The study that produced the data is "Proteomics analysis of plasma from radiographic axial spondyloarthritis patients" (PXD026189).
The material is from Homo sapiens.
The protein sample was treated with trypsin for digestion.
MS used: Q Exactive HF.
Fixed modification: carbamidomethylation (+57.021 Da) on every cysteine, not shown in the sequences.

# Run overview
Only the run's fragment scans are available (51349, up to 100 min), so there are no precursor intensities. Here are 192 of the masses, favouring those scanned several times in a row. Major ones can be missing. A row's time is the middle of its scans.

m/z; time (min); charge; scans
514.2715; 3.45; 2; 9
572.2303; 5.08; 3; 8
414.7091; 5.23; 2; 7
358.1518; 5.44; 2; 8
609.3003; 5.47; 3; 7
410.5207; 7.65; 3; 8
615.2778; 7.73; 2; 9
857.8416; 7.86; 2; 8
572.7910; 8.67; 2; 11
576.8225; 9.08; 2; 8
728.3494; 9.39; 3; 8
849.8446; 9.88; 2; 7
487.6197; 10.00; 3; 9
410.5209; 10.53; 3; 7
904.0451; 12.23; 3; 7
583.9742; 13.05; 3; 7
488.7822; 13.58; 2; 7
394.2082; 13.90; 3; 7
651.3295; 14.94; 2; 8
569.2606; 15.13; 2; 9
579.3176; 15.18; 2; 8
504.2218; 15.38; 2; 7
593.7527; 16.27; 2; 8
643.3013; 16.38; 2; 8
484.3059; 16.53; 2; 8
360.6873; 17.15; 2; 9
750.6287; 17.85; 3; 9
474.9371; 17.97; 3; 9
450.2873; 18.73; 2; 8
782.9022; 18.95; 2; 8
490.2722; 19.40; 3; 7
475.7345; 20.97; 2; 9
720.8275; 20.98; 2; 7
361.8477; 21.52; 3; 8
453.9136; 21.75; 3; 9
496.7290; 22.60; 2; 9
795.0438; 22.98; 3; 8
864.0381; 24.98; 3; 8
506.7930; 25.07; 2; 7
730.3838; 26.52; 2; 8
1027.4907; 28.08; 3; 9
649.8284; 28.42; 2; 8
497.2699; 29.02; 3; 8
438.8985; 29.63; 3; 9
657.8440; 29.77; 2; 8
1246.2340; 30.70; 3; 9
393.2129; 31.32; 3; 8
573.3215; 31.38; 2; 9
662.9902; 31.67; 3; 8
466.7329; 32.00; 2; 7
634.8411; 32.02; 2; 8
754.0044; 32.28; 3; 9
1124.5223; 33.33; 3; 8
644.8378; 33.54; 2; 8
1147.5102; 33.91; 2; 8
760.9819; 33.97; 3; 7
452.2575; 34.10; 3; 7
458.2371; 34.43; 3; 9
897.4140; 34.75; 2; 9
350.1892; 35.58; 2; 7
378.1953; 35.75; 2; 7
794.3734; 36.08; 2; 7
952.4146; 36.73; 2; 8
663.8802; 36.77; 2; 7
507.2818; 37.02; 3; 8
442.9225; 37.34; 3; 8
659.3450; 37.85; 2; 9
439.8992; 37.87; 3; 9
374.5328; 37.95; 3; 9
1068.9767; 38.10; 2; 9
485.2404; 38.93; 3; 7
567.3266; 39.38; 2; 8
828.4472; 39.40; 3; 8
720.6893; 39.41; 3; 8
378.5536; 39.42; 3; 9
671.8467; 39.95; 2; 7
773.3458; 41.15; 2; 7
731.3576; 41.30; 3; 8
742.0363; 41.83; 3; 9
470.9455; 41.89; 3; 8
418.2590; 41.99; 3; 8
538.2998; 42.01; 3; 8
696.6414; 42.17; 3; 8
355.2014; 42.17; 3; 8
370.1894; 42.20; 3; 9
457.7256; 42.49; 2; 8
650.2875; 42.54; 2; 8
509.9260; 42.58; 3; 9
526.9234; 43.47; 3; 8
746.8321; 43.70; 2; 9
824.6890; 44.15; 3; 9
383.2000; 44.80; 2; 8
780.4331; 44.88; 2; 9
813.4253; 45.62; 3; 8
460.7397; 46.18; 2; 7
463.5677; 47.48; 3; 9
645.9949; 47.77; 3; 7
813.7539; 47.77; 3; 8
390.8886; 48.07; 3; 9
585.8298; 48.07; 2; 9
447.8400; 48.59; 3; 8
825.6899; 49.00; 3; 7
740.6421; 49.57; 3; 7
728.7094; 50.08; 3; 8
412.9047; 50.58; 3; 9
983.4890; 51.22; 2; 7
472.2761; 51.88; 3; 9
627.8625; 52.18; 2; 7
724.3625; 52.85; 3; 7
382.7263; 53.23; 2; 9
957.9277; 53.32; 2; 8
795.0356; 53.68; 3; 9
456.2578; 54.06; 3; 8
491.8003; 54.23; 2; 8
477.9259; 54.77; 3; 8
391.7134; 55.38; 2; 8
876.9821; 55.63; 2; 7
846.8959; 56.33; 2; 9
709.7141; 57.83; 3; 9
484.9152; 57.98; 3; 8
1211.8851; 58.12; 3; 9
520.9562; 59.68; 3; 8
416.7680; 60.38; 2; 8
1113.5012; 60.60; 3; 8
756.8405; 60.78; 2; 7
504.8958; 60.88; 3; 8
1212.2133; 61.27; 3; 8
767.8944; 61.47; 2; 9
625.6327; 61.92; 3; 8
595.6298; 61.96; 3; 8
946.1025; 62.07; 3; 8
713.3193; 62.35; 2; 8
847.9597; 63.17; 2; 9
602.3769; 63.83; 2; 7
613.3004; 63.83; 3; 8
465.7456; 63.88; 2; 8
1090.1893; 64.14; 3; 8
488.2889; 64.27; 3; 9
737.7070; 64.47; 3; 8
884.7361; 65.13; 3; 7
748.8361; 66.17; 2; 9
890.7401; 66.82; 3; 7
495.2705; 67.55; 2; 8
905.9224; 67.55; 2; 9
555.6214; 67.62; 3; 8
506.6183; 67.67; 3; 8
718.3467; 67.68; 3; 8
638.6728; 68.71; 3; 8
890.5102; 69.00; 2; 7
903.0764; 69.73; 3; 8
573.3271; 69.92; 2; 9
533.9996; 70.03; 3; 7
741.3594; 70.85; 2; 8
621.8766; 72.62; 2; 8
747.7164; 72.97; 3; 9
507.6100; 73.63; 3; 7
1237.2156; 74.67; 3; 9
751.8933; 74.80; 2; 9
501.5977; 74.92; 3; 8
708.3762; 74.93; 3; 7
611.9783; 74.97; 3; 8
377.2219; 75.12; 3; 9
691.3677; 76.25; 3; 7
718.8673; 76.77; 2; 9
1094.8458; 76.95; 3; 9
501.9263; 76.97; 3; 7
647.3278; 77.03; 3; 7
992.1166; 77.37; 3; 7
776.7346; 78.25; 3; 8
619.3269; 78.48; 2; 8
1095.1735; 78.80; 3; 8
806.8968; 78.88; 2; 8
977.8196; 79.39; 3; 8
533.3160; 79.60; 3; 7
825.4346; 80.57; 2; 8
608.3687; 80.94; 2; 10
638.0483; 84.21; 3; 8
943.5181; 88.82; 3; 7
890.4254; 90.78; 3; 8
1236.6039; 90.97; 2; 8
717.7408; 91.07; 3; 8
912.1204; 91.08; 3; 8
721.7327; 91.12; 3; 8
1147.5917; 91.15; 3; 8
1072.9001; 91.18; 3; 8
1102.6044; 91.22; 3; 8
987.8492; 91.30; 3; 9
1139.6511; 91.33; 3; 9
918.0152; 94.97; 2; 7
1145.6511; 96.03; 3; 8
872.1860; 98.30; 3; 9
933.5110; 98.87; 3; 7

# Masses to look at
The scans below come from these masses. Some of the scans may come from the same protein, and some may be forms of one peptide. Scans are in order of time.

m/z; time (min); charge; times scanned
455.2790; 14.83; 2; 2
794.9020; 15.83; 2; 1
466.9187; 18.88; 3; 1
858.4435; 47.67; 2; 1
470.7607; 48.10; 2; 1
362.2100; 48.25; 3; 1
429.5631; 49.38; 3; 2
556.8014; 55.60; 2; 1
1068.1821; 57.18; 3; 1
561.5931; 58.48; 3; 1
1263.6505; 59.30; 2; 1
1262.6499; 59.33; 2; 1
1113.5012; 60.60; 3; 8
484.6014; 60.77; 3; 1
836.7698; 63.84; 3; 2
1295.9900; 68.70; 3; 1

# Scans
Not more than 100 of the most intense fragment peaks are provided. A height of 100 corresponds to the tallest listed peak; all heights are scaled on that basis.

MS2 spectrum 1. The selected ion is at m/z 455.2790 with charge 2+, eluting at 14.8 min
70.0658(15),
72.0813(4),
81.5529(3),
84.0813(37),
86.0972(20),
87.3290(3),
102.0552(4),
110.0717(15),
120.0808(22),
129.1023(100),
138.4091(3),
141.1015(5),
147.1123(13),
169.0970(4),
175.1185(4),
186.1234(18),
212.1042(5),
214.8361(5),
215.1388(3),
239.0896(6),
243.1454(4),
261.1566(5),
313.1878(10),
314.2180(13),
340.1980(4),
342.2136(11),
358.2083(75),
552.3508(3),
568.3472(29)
Explained peaks: y1 +K 147.11, y2 +N 261.16, y3 +P 358.21, y5 +PI 568.35, b2 +GK 186.12, b3 +G 243.15, b4 +V 342.21, b6 +PI 552.35, y1-H2O 129.10, y3-H2O 340.20, b2-NH3 169.10, a4 314.22, int PN 212.10, P immonium 70.07, V immonium 72.08, K-NH3 immonium 84.08, L/I immonium 86.10
Proposed peptide: GKGVPIPNK
Probability: 0.99

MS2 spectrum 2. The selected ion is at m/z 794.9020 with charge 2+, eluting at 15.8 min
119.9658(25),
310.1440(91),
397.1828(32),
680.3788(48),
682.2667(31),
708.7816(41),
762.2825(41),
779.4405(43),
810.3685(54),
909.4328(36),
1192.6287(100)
Explained peaks: y2 +M(diox)K 310.14, y5 +QED 682.27, y6 +K 810.37, y7 +V 909.43, y10 +GLL 1192.63, b4 397.18, b7 +GLL 680.38, b8 +V 779.44
Proposed peptide: TGTHGLLVKQEDM(diox)K
Probability: 0.40

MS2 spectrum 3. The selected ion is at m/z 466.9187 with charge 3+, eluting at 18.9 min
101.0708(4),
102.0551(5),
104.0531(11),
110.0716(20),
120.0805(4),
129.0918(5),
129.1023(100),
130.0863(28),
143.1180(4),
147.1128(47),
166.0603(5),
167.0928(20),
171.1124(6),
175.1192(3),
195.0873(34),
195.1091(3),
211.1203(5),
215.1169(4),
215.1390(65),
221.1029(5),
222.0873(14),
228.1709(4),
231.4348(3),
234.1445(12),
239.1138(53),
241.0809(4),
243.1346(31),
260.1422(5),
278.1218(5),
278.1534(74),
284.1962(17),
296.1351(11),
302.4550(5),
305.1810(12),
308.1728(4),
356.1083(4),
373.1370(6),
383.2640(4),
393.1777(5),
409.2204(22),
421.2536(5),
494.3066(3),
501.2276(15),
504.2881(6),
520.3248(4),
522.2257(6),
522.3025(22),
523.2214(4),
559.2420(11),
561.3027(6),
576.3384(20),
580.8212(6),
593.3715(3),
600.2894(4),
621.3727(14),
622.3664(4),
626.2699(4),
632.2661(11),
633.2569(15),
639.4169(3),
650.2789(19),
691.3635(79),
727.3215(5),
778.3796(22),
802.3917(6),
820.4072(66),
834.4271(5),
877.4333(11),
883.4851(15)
Explained peaks: y1 +K 147.11, y2 +M 278.15, y3 +D 393.18, y4 +E 522.23, y5 +Q 650.28, y6 +K 778.38, y7 +V 877.43, y10(2+) +GLL 580.82, b2 +TH 239.11, b3 +G 296.14, b4 +L 409.22, b5 +L 522.30, b6 +V 621.37, b10(2+) 561.30, y1-H2O 129.10, y1-NH3 130.09, y2-H2O 260.14, y5-H2O 632.27, y5-NH3 633.26, b2-H2O 221.10, b3-H2O 278.12, b5-H2O 504.29, a2 211.12, a5 494.31, int GLL 284.20, int HGL 308.17, int QED 373.14, int GLLV 383.26, int HGLL 421.25, int KQED 501.23, Q immonium 101.07, E immonium 102.06, M immonium 104.05, H immonium 110.07
Proposed peptide: THGLLVKQEDMK
Probability: 0.99

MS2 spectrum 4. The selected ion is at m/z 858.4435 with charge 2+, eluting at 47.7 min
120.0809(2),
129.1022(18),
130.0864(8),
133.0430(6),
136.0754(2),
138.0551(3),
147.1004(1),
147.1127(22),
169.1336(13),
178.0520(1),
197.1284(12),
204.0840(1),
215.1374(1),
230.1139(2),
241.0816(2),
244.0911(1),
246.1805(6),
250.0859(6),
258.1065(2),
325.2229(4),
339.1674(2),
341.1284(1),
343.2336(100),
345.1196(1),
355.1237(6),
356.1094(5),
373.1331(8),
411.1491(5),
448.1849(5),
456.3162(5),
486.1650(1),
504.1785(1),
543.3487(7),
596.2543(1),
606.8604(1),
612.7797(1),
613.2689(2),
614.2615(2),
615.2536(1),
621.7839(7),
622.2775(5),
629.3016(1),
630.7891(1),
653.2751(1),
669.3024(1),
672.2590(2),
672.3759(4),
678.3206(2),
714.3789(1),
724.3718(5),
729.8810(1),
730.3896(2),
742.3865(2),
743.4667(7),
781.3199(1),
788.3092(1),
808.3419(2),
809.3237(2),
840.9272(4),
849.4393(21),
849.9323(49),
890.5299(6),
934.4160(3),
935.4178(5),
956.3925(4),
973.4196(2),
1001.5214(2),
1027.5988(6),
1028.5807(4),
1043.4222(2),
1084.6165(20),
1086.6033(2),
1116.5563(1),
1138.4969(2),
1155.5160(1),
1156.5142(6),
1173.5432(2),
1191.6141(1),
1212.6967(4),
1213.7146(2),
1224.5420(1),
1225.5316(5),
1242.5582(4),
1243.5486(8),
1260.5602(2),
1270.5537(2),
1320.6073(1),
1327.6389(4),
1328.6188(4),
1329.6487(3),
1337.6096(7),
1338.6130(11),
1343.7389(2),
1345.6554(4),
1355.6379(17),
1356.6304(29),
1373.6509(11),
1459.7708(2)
Explained peaks: y1 +K 147.11, y2 +V 246.18, y3 +P 343.23, y4 +I 456.32, y5 +S 543.35, y7 +SI 743.47, y8 +F 890.53, y9 +H 1027.60, y10 +G 1084.62, y11 +K 1212.70, y11(2+) 606.86, y12 +M 1343.74, y12(2+) 672.38, y13(2+) +D 729.88, b2 +QE 258.11, b3 +D 373.13, b4 +M 504.18, b8 973.42, b10 +SI 1173.54, b11 +S 1260.56, b11(2+) 630.79, b12 +I 1373.65, y1-H2O 129.10, y1-NH3 130.09, y3-H2O 325.22, b2-NH3 241.08, b3-H2O 355.12, b3-NH3 356.11, b4-H2O 486.17, b5-H2O 614.26, b5-NH3 615.25, b6-NH3 672.26, b7-H2O 808.34, b7-NH3 809.32, b8-NH3 956.39, b9-NH3 1043.42, b10-H2O 1155.52, b10-NH3 1156.51, b11-H2O 1242.56, b11-NH3 1243.55, b11-H2O(2+) 621.78, b11-NH3(2+) 622.28, b12-H2O 1355.64, b12-NH3 1356.63, b12-H2O(2+) 678.32, a2 230.11, a12 1345.66, p-H2O(2+) 849.44, p-NH3(2+) 849.93, int PV-CO 169.13, int PV 197.13, F immonium 120.08
Proposed peptide: QEDMKGHFSISIPVK
Probability: 0.99

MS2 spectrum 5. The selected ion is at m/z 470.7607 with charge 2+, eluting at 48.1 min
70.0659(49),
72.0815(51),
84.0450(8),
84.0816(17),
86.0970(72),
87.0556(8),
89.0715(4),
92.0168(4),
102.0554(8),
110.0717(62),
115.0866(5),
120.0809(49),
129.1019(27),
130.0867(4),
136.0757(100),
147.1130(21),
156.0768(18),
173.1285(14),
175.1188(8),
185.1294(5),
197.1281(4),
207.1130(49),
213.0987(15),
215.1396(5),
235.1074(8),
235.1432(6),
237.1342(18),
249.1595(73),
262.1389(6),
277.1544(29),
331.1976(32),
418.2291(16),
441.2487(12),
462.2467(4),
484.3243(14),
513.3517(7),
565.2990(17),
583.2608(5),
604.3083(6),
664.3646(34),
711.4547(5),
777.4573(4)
Explained peaks: y1 +K 147.11, y3 +PS 331.20, y4 +S 418.23, y5 +F 565.30, y6 +V 664.36, y7 +L 777.46, b2 +YL 277.15, y1-H2O 129.10, y1-NH3 130.09, a2 249.16, p-NH3(2+) 462.25, int FS-CO 207.11, int FS 235.11, P immonium 70.07, V immonium 72.08, K-NH3 immonium 84.08, L/I immonium 86.10, F immonium 120.08, Y immonium 136.08
Proposed peptide: YLVFSPSK
Probability: 0.99

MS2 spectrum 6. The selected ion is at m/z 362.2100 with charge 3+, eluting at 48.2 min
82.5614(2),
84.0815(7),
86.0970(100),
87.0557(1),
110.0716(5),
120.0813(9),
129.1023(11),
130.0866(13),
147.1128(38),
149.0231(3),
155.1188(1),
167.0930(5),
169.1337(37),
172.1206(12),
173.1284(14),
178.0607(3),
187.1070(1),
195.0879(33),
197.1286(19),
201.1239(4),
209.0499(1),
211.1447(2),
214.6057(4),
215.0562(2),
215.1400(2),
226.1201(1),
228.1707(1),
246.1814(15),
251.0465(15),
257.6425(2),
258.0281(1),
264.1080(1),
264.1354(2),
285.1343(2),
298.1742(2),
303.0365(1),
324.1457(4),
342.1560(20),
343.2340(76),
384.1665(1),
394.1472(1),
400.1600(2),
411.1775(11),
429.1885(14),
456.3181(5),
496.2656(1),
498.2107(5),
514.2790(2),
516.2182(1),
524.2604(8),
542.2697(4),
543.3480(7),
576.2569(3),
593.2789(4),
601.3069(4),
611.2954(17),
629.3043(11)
Relative to scan 4, this peptide measures about 631.26 Da lighter. The peaks in common include that scan's y1, y2, y3, y4 and y5. Shifted by that mass: scan 4's b8 to 342.16 (b3 here), b10 to 542.27 (b5 here), b11 to 629.30 (b6 here).
Explained peaks: y1 +K 147.11, y2 +V 246.18, y3 +P 343.23, y3(2+) 172.12, y4 +I 456.32, y5 +S 543.35, b2 +GH 195.09, b3 +F 342.16, b4 +S 429.19, b5 +I 542.27, b6 +S 629.30, y1-H2O 129.10, y1-NH3 130.09, y2-H2O 228.17, b3-H2O 324.15, b4-H2O 411.18, b5-H2O 524.26, b6-H2O 611.30, a2 167.09, a5 514.28, a6 601.31, int PV-CO 169.13, int SI-CO 173.13, int PV 197.13, int SI 201.12, int IP 211.14, int HF 285.13, int SIP 298.17, K-NH3 immonium 84.08, L/I immonium 86.10, H immonium 110.07, F immonium 120.08
Proposed peptide: GHFSISIPVK
Probability: 0.99

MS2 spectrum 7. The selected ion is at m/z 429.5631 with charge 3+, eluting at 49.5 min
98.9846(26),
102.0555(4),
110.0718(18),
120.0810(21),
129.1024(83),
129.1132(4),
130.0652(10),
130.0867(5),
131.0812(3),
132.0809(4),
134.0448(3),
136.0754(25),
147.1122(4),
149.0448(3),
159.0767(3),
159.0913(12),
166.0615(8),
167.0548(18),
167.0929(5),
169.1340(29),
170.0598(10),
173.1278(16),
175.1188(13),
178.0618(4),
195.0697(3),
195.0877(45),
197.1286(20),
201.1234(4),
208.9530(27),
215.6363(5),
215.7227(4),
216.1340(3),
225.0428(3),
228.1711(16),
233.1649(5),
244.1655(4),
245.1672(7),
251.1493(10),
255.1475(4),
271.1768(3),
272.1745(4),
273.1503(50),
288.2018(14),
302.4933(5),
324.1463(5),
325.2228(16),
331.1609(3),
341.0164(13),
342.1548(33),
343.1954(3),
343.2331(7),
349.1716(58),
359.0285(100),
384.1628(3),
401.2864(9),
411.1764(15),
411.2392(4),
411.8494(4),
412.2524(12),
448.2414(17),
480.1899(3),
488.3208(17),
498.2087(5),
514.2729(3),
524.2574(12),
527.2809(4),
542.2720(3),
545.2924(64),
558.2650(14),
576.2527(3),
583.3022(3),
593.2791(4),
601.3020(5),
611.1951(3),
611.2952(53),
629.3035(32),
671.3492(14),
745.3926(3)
Against scan 6, this peptide measures about 202.06 Da heavier. Recurring here: that scan's b2, b3, b5 and b6. Moved by the same mass, divided by the ion's charge: that scan's y1 to 349.17 (y3 here), y2 to 448.24 (y4 here), y3 to 545.29 (y5 here), y3(2+) to 273.15 (y5(2+) here).
Explained peaks: y1 +D 134.04, y3 +KS 349.17, y4 +V 448.24, y5 +P 545.29, y5(2+) 273.15, b2 +GH 195.09, b3 +F 342.15, b5 +SI 542.27, b6 +S 629.30, y3-H2O 331.16, y5-H2O 527.28, b3-H2O 324.15, b4-H2O 411.18, b5-H2O 524.26, b6-H2O 611.30, a2 167.09, int PVK 325.22, int PVKS 412.25, H immonium 110.07, F immonium 120.08
Proposed peptide: GHFSISIPVKSD
Probability: 0.99

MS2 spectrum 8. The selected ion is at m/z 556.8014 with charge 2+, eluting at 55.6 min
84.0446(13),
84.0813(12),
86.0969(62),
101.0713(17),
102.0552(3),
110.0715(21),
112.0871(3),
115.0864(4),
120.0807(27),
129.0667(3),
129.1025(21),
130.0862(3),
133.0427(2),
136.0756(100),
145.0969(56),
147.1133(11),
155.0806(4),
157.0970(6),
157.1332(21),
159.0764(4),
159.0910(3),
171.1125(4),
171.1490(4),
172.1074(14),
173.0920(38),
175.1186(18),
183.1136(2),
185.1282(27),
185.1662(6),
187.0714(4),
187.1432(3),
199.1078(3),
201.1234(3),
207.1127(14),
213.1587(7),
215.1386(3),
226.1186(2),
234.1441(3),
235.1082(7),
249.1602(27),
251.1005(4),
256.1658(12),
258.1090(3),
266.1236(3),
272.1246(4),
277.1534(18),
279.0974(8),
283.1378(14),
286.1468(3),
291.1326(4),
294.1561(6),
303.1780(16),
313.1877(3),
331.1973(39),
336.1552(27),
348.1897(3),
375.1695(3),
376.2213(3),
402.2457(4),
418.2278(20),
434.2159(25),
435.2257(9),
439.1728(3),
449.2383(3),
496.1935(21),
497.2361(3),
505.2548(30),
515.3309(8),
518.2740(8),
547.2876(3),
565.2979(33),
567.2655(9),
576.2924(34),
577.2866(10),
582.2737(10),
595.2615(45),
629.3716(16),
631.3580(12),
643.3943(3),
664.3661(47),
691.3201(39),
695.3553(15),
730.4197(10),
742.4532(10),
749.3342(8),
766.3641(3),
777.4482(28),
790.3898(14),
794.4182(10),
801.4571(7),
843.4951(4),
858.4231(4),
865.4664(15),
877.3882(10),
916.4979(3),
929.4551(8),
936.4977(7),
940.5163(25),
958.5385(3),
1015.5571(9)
Relative to scan 5, the neutral mass is about 172.08 Da heavier. The peaks in common include that scan's y1, y3, y4, y5, y6 and y7. Moved by the same mass: that scan's b2 to 449.24 (b4 here).
Explained peaks: y1 +K 147.11, y2 +S 234.14, y3 +P 331.20, y4 +S 418.23, y5 +F 565.30, y6 +V 664.37, y7 +L 777.45, y8 +Y 940.52, b2 +TA 173.09, b3 +Y 336.16, b4 +L 449.24, y1-H2O 129.10, y1-NH3 130.09, y3-H2O 313.19, y5-H2O 547.29, b2-H2O 155.08, a2 145.10, int SPS 272.12, int AYL 348.19, int YLV 376.22, K-NH3 immonium 84.08, L/I immonium 86.10, F immonium 120.08, Y immonium 136.08
Proposed peptide: TAYLVFSPSK
Probability: 0.99

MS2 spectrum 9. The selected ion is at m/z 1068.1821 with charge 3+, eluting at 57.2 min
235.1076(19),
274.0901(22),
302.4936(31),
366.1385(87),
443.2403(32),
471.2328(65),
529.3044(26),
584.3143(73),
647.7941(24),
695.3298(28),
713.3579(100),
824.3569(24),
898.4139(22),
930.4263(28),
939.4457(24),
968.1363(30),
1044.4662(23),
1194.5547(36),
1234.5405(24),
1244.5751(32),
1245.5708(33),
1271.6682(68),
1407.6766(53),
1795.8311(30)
Explained peaks: y16 1795.83, y16(2+) 898.41, y22(2+) 1245.57, b2 +SF 235.11, b4 +VH 471.23, b5 +L 584.31, b6 +E 713.36, b11(2+) 647.79, b12 +L 1407.68, b18(2+) 1044.47, b12-H2O(2+) 695.33, a4 443.24
Proposed peptide: SFVHLEPMSHELPCGHTQTVQAHYILNG
Probability: 0.90

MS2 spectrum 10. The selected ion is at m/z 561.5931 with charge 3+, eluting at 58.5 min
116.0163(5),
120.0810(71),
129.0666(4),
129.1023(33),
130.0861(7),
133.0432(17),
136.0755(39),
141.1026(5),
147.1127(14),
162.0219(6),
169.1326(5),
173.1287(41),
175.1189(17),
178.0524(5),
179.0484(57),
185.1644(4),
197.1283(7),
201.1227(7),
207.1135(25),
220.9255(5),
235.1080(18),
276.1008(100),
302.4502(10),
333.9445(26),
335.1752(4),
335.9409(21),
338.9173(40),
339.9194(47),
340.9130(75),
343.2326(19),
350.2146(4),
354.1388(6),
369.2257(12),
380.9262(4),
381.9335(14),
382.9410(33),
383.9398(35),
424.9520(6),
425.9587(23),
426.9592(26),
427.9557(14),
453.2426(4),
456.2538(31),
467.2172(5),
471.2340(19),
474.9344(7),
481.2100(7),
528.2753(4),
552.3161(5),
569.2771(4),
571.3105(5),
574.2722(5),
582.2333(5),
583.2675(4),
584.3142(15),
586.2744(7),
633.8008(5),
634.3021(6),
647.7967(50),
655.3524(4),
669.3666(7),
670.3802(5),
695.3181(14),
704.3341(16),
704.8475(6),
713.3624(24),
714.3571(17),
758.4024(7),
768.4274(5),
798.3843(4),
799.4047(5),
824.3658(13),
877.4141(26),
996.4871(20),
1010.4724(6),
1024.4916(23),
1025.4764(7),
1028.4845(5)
Against scan 9, the neutral mass is about 1519.77 Da lighter. Recurring here: scan 9's b2, b4, b5, b6 and b11(2+).
Explained peaks: y1 +C 179.05, y2 +P 276.10, b2 +SF 235.11, b4 +VH 471.23, b5 +L 584.31, b6 +E 713.36, b9 +PMS 1028.48, b10(2+) +H 583.27, b11(2+) +E 647.80, b12(2+) +L 704.33, b9-H2O 1010.47, b10-H2O(2+) 574.27, a2 207.11, int SHE 354.14, int PMSHE 582.23, int PMSHEL 695.32, F immonium 120.08, C(cam) immonium 133.04
Proposed peptide: SFVHLEPMSHELPC
Probability: 0.99

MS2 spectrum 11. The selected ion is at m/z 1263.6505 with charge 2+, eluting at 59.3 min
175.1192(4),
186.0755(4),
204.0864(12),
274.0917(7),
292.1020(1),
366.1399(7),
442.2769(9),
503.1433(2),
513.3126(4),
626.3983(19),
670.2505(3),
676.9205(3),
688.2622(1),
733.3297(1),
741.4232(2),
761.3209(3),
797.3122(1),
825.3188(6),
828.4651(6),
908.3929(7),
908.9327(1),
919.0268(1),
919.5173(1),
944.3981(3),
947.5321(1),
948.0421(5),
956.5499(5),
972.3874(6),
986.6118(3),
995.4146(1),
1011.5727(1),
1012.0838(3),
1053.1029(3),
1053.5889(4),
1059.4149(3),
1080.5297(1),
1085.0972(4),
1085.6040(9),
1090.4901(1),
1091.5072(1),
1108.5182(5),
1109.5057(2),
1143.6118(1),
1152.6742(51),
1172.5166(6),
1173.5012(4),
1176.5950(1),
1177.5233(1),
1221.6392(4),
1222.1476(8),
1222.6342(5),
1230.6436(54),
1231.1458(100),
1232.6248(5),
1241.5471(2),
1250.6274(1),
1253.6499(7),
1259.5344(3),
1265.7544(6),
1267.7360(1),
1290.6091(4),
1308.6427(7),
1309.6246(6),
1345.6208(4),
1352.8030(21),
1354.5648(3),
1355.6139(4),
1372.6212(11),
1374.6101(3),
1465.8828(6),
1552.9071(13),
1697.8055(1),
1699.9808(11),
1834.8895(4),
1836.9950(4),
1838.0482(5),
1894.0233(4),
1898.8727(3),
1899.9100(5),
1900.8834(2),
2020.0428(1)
Explained peaks: y1 +R 175.12, y4 +PVA 442.28, y5 +A 513.31, y6 +I 626.40, y7 +D 741.42, y8 +S 828.47, y9 +K 956.55, y11 +PV 1152.67, y12 +I 1265.75, y13 +S 1352.80, y14 +I 1465.88, y15 +S 1552.91, y16 +F 1699.98, y17(2+) +H 919.03, y18 +G 1894.02, y18(2+) 947.53, y19(2+) +K 1011.57, b12 1374.61, b17 1900.88, b22(2+) 1176.60
Proposed peptide: Q(deam)EDMKGHFSISIPVKSDIAPVAR
Probability: 0.70
Other candidates: QEDMKGHFSISIPVKSDIAPVAR picked at isotope +1 0.20
Either deamidation, or the instrument picked a heavier isotope.

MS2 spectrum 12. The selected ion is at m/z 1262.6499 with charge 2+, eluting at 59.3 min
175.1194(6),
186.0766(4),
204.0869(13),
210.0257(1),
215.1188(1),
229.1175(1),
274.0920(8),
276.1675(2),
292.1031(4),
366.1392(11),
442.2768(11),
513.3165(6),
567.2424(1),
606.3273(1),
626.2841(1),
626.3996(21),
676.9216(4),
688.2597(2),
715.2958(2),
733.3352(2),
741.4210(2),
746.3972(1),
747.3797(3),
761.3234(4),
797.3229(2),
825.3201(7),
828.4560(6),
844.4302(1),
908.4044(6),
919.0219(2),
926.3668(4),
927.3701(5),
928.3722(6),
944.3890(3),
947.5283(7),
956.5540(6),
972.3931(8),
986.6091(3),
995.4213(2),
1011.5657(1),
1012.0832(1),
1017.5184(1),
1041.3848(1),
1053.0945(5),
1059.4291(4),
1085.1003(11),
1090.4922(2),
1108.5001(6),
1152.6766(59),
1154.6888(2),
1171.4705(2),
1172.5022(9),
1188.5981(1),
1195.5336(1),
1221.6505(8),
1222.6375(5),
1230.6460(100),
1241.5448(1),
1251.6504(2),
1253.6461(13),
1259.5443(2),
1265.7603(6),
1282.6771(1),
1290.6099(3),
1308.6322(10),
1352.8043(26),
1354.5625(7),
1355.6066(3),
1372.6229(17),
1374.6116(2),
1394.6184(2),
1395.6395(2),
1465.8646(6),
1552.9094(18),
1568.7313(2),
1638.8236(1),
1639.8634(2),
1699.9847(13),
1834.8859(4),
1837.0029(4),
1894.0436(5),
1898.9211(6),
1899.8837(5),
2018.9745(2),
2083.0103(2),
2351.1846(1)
Explained peaks: y1 +R 175.12, y4 +PVA 442.28, y5 +A 513.32, y6 +I 626.40, y7 +D 741.42, y8 +S 828.46, y9 +K 956.55, y11 +PV 1152.68, y12 +I 1265.76, y13 +S 1352.80, y14 +I 1465.86, y15 +S 1552.91, y16 +F 1699.98, y17 +H 1837.00, y17(2+) 919.02, y18 +G 1894.04, y18(2+) 947.53, y19(2+) +K 1011.57, y20(2+) +M(ox) 1085.10, b6 688.26, b7 +H 825.32, b8 +F 972.39, b9 +S 1059.43, b10 +I 1172.50, b11 +S 1259.54, b12 +I 1372.62, b14 +PV 1568.73, b17 +KSD 1898.92, b19 +IA 2083.01, y20-CH4SO(2+) 1053.09, b5-CH4SO 567.24, b7-CH4SO 761.32, b9-CH4SO 995.42, b11-CH4SO 1195.53, b11-H2O 1241.54, b12-CH4SO 1308.63, b12-NH3 1355.61, a7 797.32, a8 944.39, p-CH4SO(2+) 1230.65, p-H2O(2+) 1253.65, int DI 229.12
Proposed peptide: (pyro)-QEDM(ox)KGHFSISIPVKSDIAPVAR
Probability: 0.99

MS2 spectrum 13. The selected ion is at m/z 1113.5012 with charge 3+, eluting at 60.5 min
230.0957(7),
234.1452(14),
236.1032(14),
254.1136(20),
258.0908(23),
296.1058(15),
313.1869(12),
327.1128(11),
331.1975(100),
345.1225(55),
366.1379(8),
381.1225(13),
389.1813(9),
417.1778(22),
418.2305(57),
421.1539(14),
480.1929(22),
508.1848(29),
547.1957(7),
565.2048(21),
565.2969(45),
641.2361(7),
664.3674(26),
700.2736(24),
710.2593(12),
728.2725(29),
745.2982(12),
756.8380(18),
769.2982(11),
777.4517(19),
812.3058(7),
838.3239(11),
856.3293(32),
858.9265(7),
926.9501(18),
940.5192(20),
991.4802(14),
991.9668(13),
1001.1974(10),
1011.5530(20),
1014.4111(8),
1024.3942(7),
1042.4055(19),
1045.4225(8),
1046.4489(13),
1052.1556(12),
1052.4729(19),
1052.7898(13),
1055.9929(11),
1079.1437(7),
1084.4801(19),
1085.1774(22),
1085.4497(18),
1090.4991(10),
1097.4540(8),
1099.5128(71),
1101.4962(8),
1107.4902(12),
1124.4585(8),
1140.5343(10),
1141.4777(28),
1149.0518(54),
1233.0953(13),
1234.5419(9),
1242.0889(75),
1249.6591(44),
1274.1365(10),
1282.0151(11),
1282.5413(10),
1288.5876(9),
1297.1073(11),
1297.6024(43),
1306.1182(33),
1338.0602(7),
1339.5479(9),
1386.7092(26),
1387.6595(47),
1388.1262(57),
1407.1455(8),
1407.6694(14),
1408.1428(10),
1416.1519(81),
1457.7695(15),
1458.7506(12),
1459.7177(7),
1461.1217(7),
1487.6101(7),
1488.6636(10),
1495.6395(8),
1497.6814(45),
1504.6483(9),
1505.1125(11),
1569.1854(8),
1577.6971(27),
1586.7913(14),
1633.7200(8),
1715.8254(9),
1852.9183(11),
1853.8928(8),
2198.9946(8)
Against scan 8, this peptide measures about 2225.89 Da heavier. Shared peaks include scan 8's y2, y3, y4, y5, y6, y7 and y8.
Explained peaks: y2 +SK 234.15, y3 +P 331.20, y4 +S 418.23, y5 +F 565.30, y6 +V 664.37, y7 +L 777.45, y8 +Y 940.52, y9 +A 1011.55, y11 +HT 1249.66, y12 +H 1386.71, y13 +A 1457.77, y14 +E 1586.79, y15 +E 1715.83, y16 +H 1852.92, y16(2+) 926.95, y17(2+) +E 991.48, y18(2+) +E 1055.99, y19(2+) +S 1099.51, y20(2+) +V 1149.05, y21(2+) +W 1242.09, y22(2+) +Q 1306.12, y23(2+) +Y 1387.66, y24(2+) +G 1416.15, y25(2+) +Y 1497.68, y26(2+) +C 1577.70, b3 +SPC 345.12, b4 +Y 508.18, b5 +G 565.20, b6 +Y 728.27, b7 +Q 856.33, b8 +W 1042.41, b9 +V 1141.48, b17(2+) 1045.42, b22(2+) 1338.06, b24(2+) +VF 1461.12, b25(2+) +S 1504.65, y3-H2O 313.19, y19-H2O(2+) 1090.50, y20-NH3(2+) 1140.53, y21-H2O(2+) 1233.10, y22-H2O(2+) 1297.11, y22-NH3(2+) 1297.60, y24-H2O(2+) 1407.15, y25-H2O(2+) 1488.66, y26-NH3(2+) 1569.19, b3-H2O 327.11, b5-H2O 547.20, b6-H2O 710.26, b7-H2O 838.32, b8-H2O 1024.39, b9-NH3 1124.46, b11-H2O 1339.55, b25-H2O(2+) 1495.64, a4 480.19, a6 700.27, a8 1014.41, p-H2O(3+) 1107.49, int PC-CO 230.10, int PC 258.09, int CYG 381.12, int PCY 421.15, int PCYGY 641.24, int PCYGYQ 769.30
Proposed peptide: SPCYGYQWVSEEHEEAHHTAYLVFSPSK
Probability: 0.99

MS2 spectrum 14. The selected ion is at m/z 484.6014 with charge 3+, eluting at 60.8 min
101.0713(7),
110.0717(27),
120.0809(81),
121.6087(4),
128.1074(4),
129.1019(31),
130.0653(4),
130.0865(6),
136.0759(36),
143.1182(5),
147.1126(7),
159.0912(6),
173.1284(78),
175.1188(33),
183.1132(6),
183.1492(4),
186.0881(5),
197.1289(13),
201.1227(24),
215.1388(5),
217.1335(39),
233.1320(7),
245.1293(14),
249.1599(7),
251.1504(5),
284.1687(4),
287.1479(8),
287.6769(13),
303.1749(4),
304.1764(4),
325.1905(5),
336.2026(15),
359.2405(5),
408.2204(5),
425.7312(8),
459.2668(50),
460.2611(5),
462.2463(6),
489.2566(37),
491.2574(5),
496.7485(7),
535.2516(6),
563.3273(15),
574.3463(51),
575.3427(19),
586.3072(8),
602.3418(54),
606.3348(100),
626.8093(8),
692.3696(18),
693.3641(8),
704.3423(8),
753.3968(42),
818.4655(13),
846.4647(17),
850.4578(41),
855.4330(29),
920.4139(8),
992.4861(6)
Explained peaks: y1 +R 175.12, y4 +GQV 459.27, y5 +F 606.33, y6 +F 753.40, y7 +P 850.46, y7(2+) 425.73, b2 +FR 304.18, b4 +QG 489.26, b4(2+) 245.13, b5 +I 602.34, b7 +PF 846.46, b2-NH3 287.15, a5 574.35, a7 818.47, int QG 186.09, Q immonium 101.07, F immonium 120.08
Proposed peptide: FRQGIPFFGQVR
Probability: 0.99

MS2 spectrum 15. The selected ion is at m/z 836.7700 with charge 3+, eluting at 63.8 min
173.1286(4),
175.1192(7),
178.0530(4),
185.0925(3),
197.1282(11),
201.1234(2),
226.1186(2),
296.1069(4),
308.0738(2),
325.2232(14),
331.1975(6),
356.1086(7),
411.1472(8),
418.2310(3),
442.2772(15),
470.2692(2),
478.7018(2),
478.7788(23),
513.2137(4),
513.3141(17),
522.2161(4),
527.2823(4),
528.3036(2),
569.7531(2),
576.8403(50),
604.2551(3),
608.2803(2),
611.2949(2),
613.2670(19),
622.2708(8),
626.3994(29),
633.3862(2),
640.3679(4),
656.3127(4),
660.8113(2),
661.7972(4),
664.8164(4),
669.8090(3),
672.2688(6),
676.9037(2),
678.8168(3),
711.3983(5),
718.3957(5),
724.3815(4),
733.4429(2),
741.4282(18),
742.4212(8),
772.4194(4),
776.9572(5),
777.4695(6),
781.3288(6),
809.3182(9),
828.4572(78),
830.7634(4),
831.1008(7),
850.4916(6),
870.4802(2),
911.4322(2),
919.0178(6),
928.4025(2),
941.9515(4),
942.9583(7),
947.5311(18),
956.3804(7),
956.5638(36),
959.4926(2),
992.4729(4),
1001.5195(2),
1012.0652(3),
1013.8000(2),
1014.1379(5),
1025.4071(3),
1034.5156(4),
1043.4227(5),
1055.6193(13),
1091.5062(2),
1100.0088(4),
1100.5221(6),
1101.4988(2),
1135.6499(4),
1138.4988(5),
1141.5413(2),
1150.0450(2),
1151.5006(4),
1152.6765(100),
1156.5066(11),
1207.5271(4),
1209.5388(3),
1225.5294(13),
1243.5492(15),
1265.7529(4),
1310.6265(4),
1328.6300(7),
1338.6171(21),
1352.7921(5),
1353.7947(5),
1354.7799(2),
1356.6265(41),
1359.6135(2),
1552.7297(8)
Against scan 12, this peptide measures about 16.00 Da lighter. Recurring here: that scan's y7, y8, y9, y11, y12, y13, y17(2+) and y18(2+). Shifted by that mass: that scan's b6 to 672.27, b7 to 809.32, b8 to 956.38, b9 to 1043.42, b10 to 1156.51.
Explained peaks: y1 +R 175.12, y4 +PVA 442.28, y5 +A 513.31, y6 +I 626.40, y7 +D 741.43, y8 +S 828.46, y9 +K 956.56, y9(2+) 478.78, y10 +V 1055.62, y11 +P 1152.68, y11(2+) 576.84, y12 +I 1265.75, y12(2+) 633.39, y13 +S 1352.79, y13(2+) 676.90, y14(2+) +I 733.44, y15(2+) +S 776.96, y16(2+) +F 850.49, y17(2+) +H 919.02, y18(2+) +G 947.53, b3 +(pyro)-QED 356.11, b6 +MKG 672.27, b7 +H 809.32, b8 +F 956.38, b8(2+) 478.70, b9 +S 1043.42, b9(2+) 522.22, b10 +I 1156.51, b11 +S 1243.55, b11(2+) 622.27, b12 +I 1356.63, b12(2+) 678.82, b14 +PV 1552.73, b17(2+) +KSD 941.95, y9-NH3(2+) 470.27, y11-NH3 1135.65, b9-H2O 1025.41, b9-H2O(2+) 513.21, b10-H2O 1138.50, b10-H2O(2+) 569.75, b11-H2O 1225.53, b11-H2O(2+) 613.27, b12-H2O 1338.62, b12-H2O(2+) 669.81, a7 781.33, a8 928.40, a12 1328.63, p-H2O(3+) 830.76, p-NH3(3+) 831.10, int SI-CO 173.13, int PV 197.13, int SI 201.12, int PVK 325.22, int PVKSD 527.28, int PVKSDI 640.37, y13 iso1 1353.79
Proposed peptide: (pyro)-QEDMKGHFSISIPVKSDIAPVAR
Probability: 0.99

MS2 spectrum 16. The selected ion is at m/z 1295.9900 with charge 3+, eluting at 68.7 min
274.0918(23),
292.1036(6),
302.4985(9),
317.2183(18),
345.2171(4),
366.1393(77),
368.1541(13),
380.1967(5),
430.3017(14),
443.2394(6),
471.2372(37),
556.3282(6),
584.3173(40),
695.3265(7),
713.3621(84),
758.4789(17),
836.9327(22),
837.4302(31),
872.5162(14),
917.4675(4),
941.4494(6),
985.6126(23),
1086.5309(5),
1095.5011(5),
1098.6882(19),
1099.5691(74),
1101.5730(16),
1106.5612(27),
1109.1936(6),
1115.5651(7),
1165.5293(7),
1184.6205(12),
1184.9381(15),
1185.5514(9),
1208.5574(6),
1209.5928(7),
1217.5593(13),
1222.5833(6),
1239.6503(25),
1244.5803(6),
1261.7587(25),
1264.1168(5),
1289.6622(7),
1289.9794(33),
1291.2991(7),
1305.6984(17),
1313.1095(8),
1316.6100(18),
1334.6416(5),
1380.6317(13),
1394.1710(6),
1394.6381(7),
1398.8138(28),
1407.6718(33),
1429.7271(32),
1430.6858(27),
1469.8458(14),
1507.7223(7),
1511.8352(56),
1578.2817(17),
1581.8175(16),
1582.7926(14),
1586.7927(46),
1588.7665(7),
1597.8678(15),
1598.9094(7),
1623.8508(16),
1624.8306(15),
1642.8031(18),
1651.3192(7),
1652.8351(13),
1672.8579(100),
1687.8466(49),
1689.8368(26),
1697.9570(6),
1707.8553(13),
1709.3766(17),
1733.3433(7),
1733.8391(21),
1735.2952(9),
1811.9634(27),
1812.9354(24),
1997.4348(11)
Explained peaks: y3 +GLK 317.22, y4 +L 430.30, y8 758.48, y9 +N 872.52, y10 +L 985.61, y11 +I 1098.69, y12 +Y 1261.76, y13 +H 1398.81, y14 +A 1469.85, y23(2+) 1239.65, y29(2+) 1586.79, y30(2+) +E 1651.32, y31(2+) +L 1707.86, b4 471.24, b5 +L 584.32, b6 +E 713.36, b8 +PM 941.45, b10 +SH 1165.53, b12 +EL 1407.67, b21(2+) 1208.56, y29-NH3(2+) 1578.28, y30-NH3(2+) 1642.80, b12-H2O(2+) 695.33, a4 443.24, p-H2O(3+) 1289.66, p-NH3(3+) 1289.98
Proposed peptide: SFVHLEPMSHELPCGHTQTVQAHYILNGGTLLGLK picked at isotope +1
Probability: 0.85

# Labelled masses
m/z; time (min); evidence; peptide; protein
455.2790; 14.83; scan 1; GKGVPIPNK; A2M (or a close relative)
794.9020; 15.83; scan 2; TGTHGLLVKQEDM(diox)K (only a guess); A2M, if the peptide is right
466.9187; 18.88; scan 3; THGLLVKQEDMK; A2M
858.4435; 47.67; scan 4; QEDMKGHFSISIPVK; A2M
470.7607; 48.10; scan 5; YLVFSPSK; A2M
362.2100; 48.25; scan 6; GHFSISIPVK; A2M
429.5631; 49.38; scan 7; GHFSISIPVKSD; A2M
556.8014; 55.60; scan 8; TAYLVFSPSK; A2M
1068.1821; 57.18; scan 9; SFVHLEPMSHELPCGHTQTVQAHYILNG; A2M
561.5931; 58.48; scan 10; SFVHLEPMSHELPC; A2M
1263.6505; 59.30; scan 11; Q(deam)EDMKGHFSISIPVKSDIAPVAR (uncertain); A2M
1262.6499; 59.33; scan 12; (pyro)-QEDM(ox)KGHFSISIPVKSDIAPVAR; A2M
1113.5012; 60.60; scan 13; SPCYGYQWVSEEHEEAHHTAYLVFSPSK; A2M
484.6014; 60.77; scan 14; FRQGIPFFGQVR; A2M
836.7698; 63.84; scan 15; (pyro)-QEDMKGHFSISIPVKSDIAPVAR; A2M
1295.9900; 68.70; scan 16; SFVHLEPMSHELPCGHTQTVQAHYILNGGTLLGLK picked at isotope +1; A2M

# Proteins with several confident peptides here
- Scans 1, 3, 4, 5, 6, 7, 8, 9, 10, 11, 12, 13, 14, 15 and 16: 13 peptides of Alpha-2-macroglobulin (A2M, P01023). These scans cover residues 359-370, 374-382, 429-491 and 510-539 of its 1474 residues. 1 of the peptides could also come from a close relative. Scan 2 may belong here too.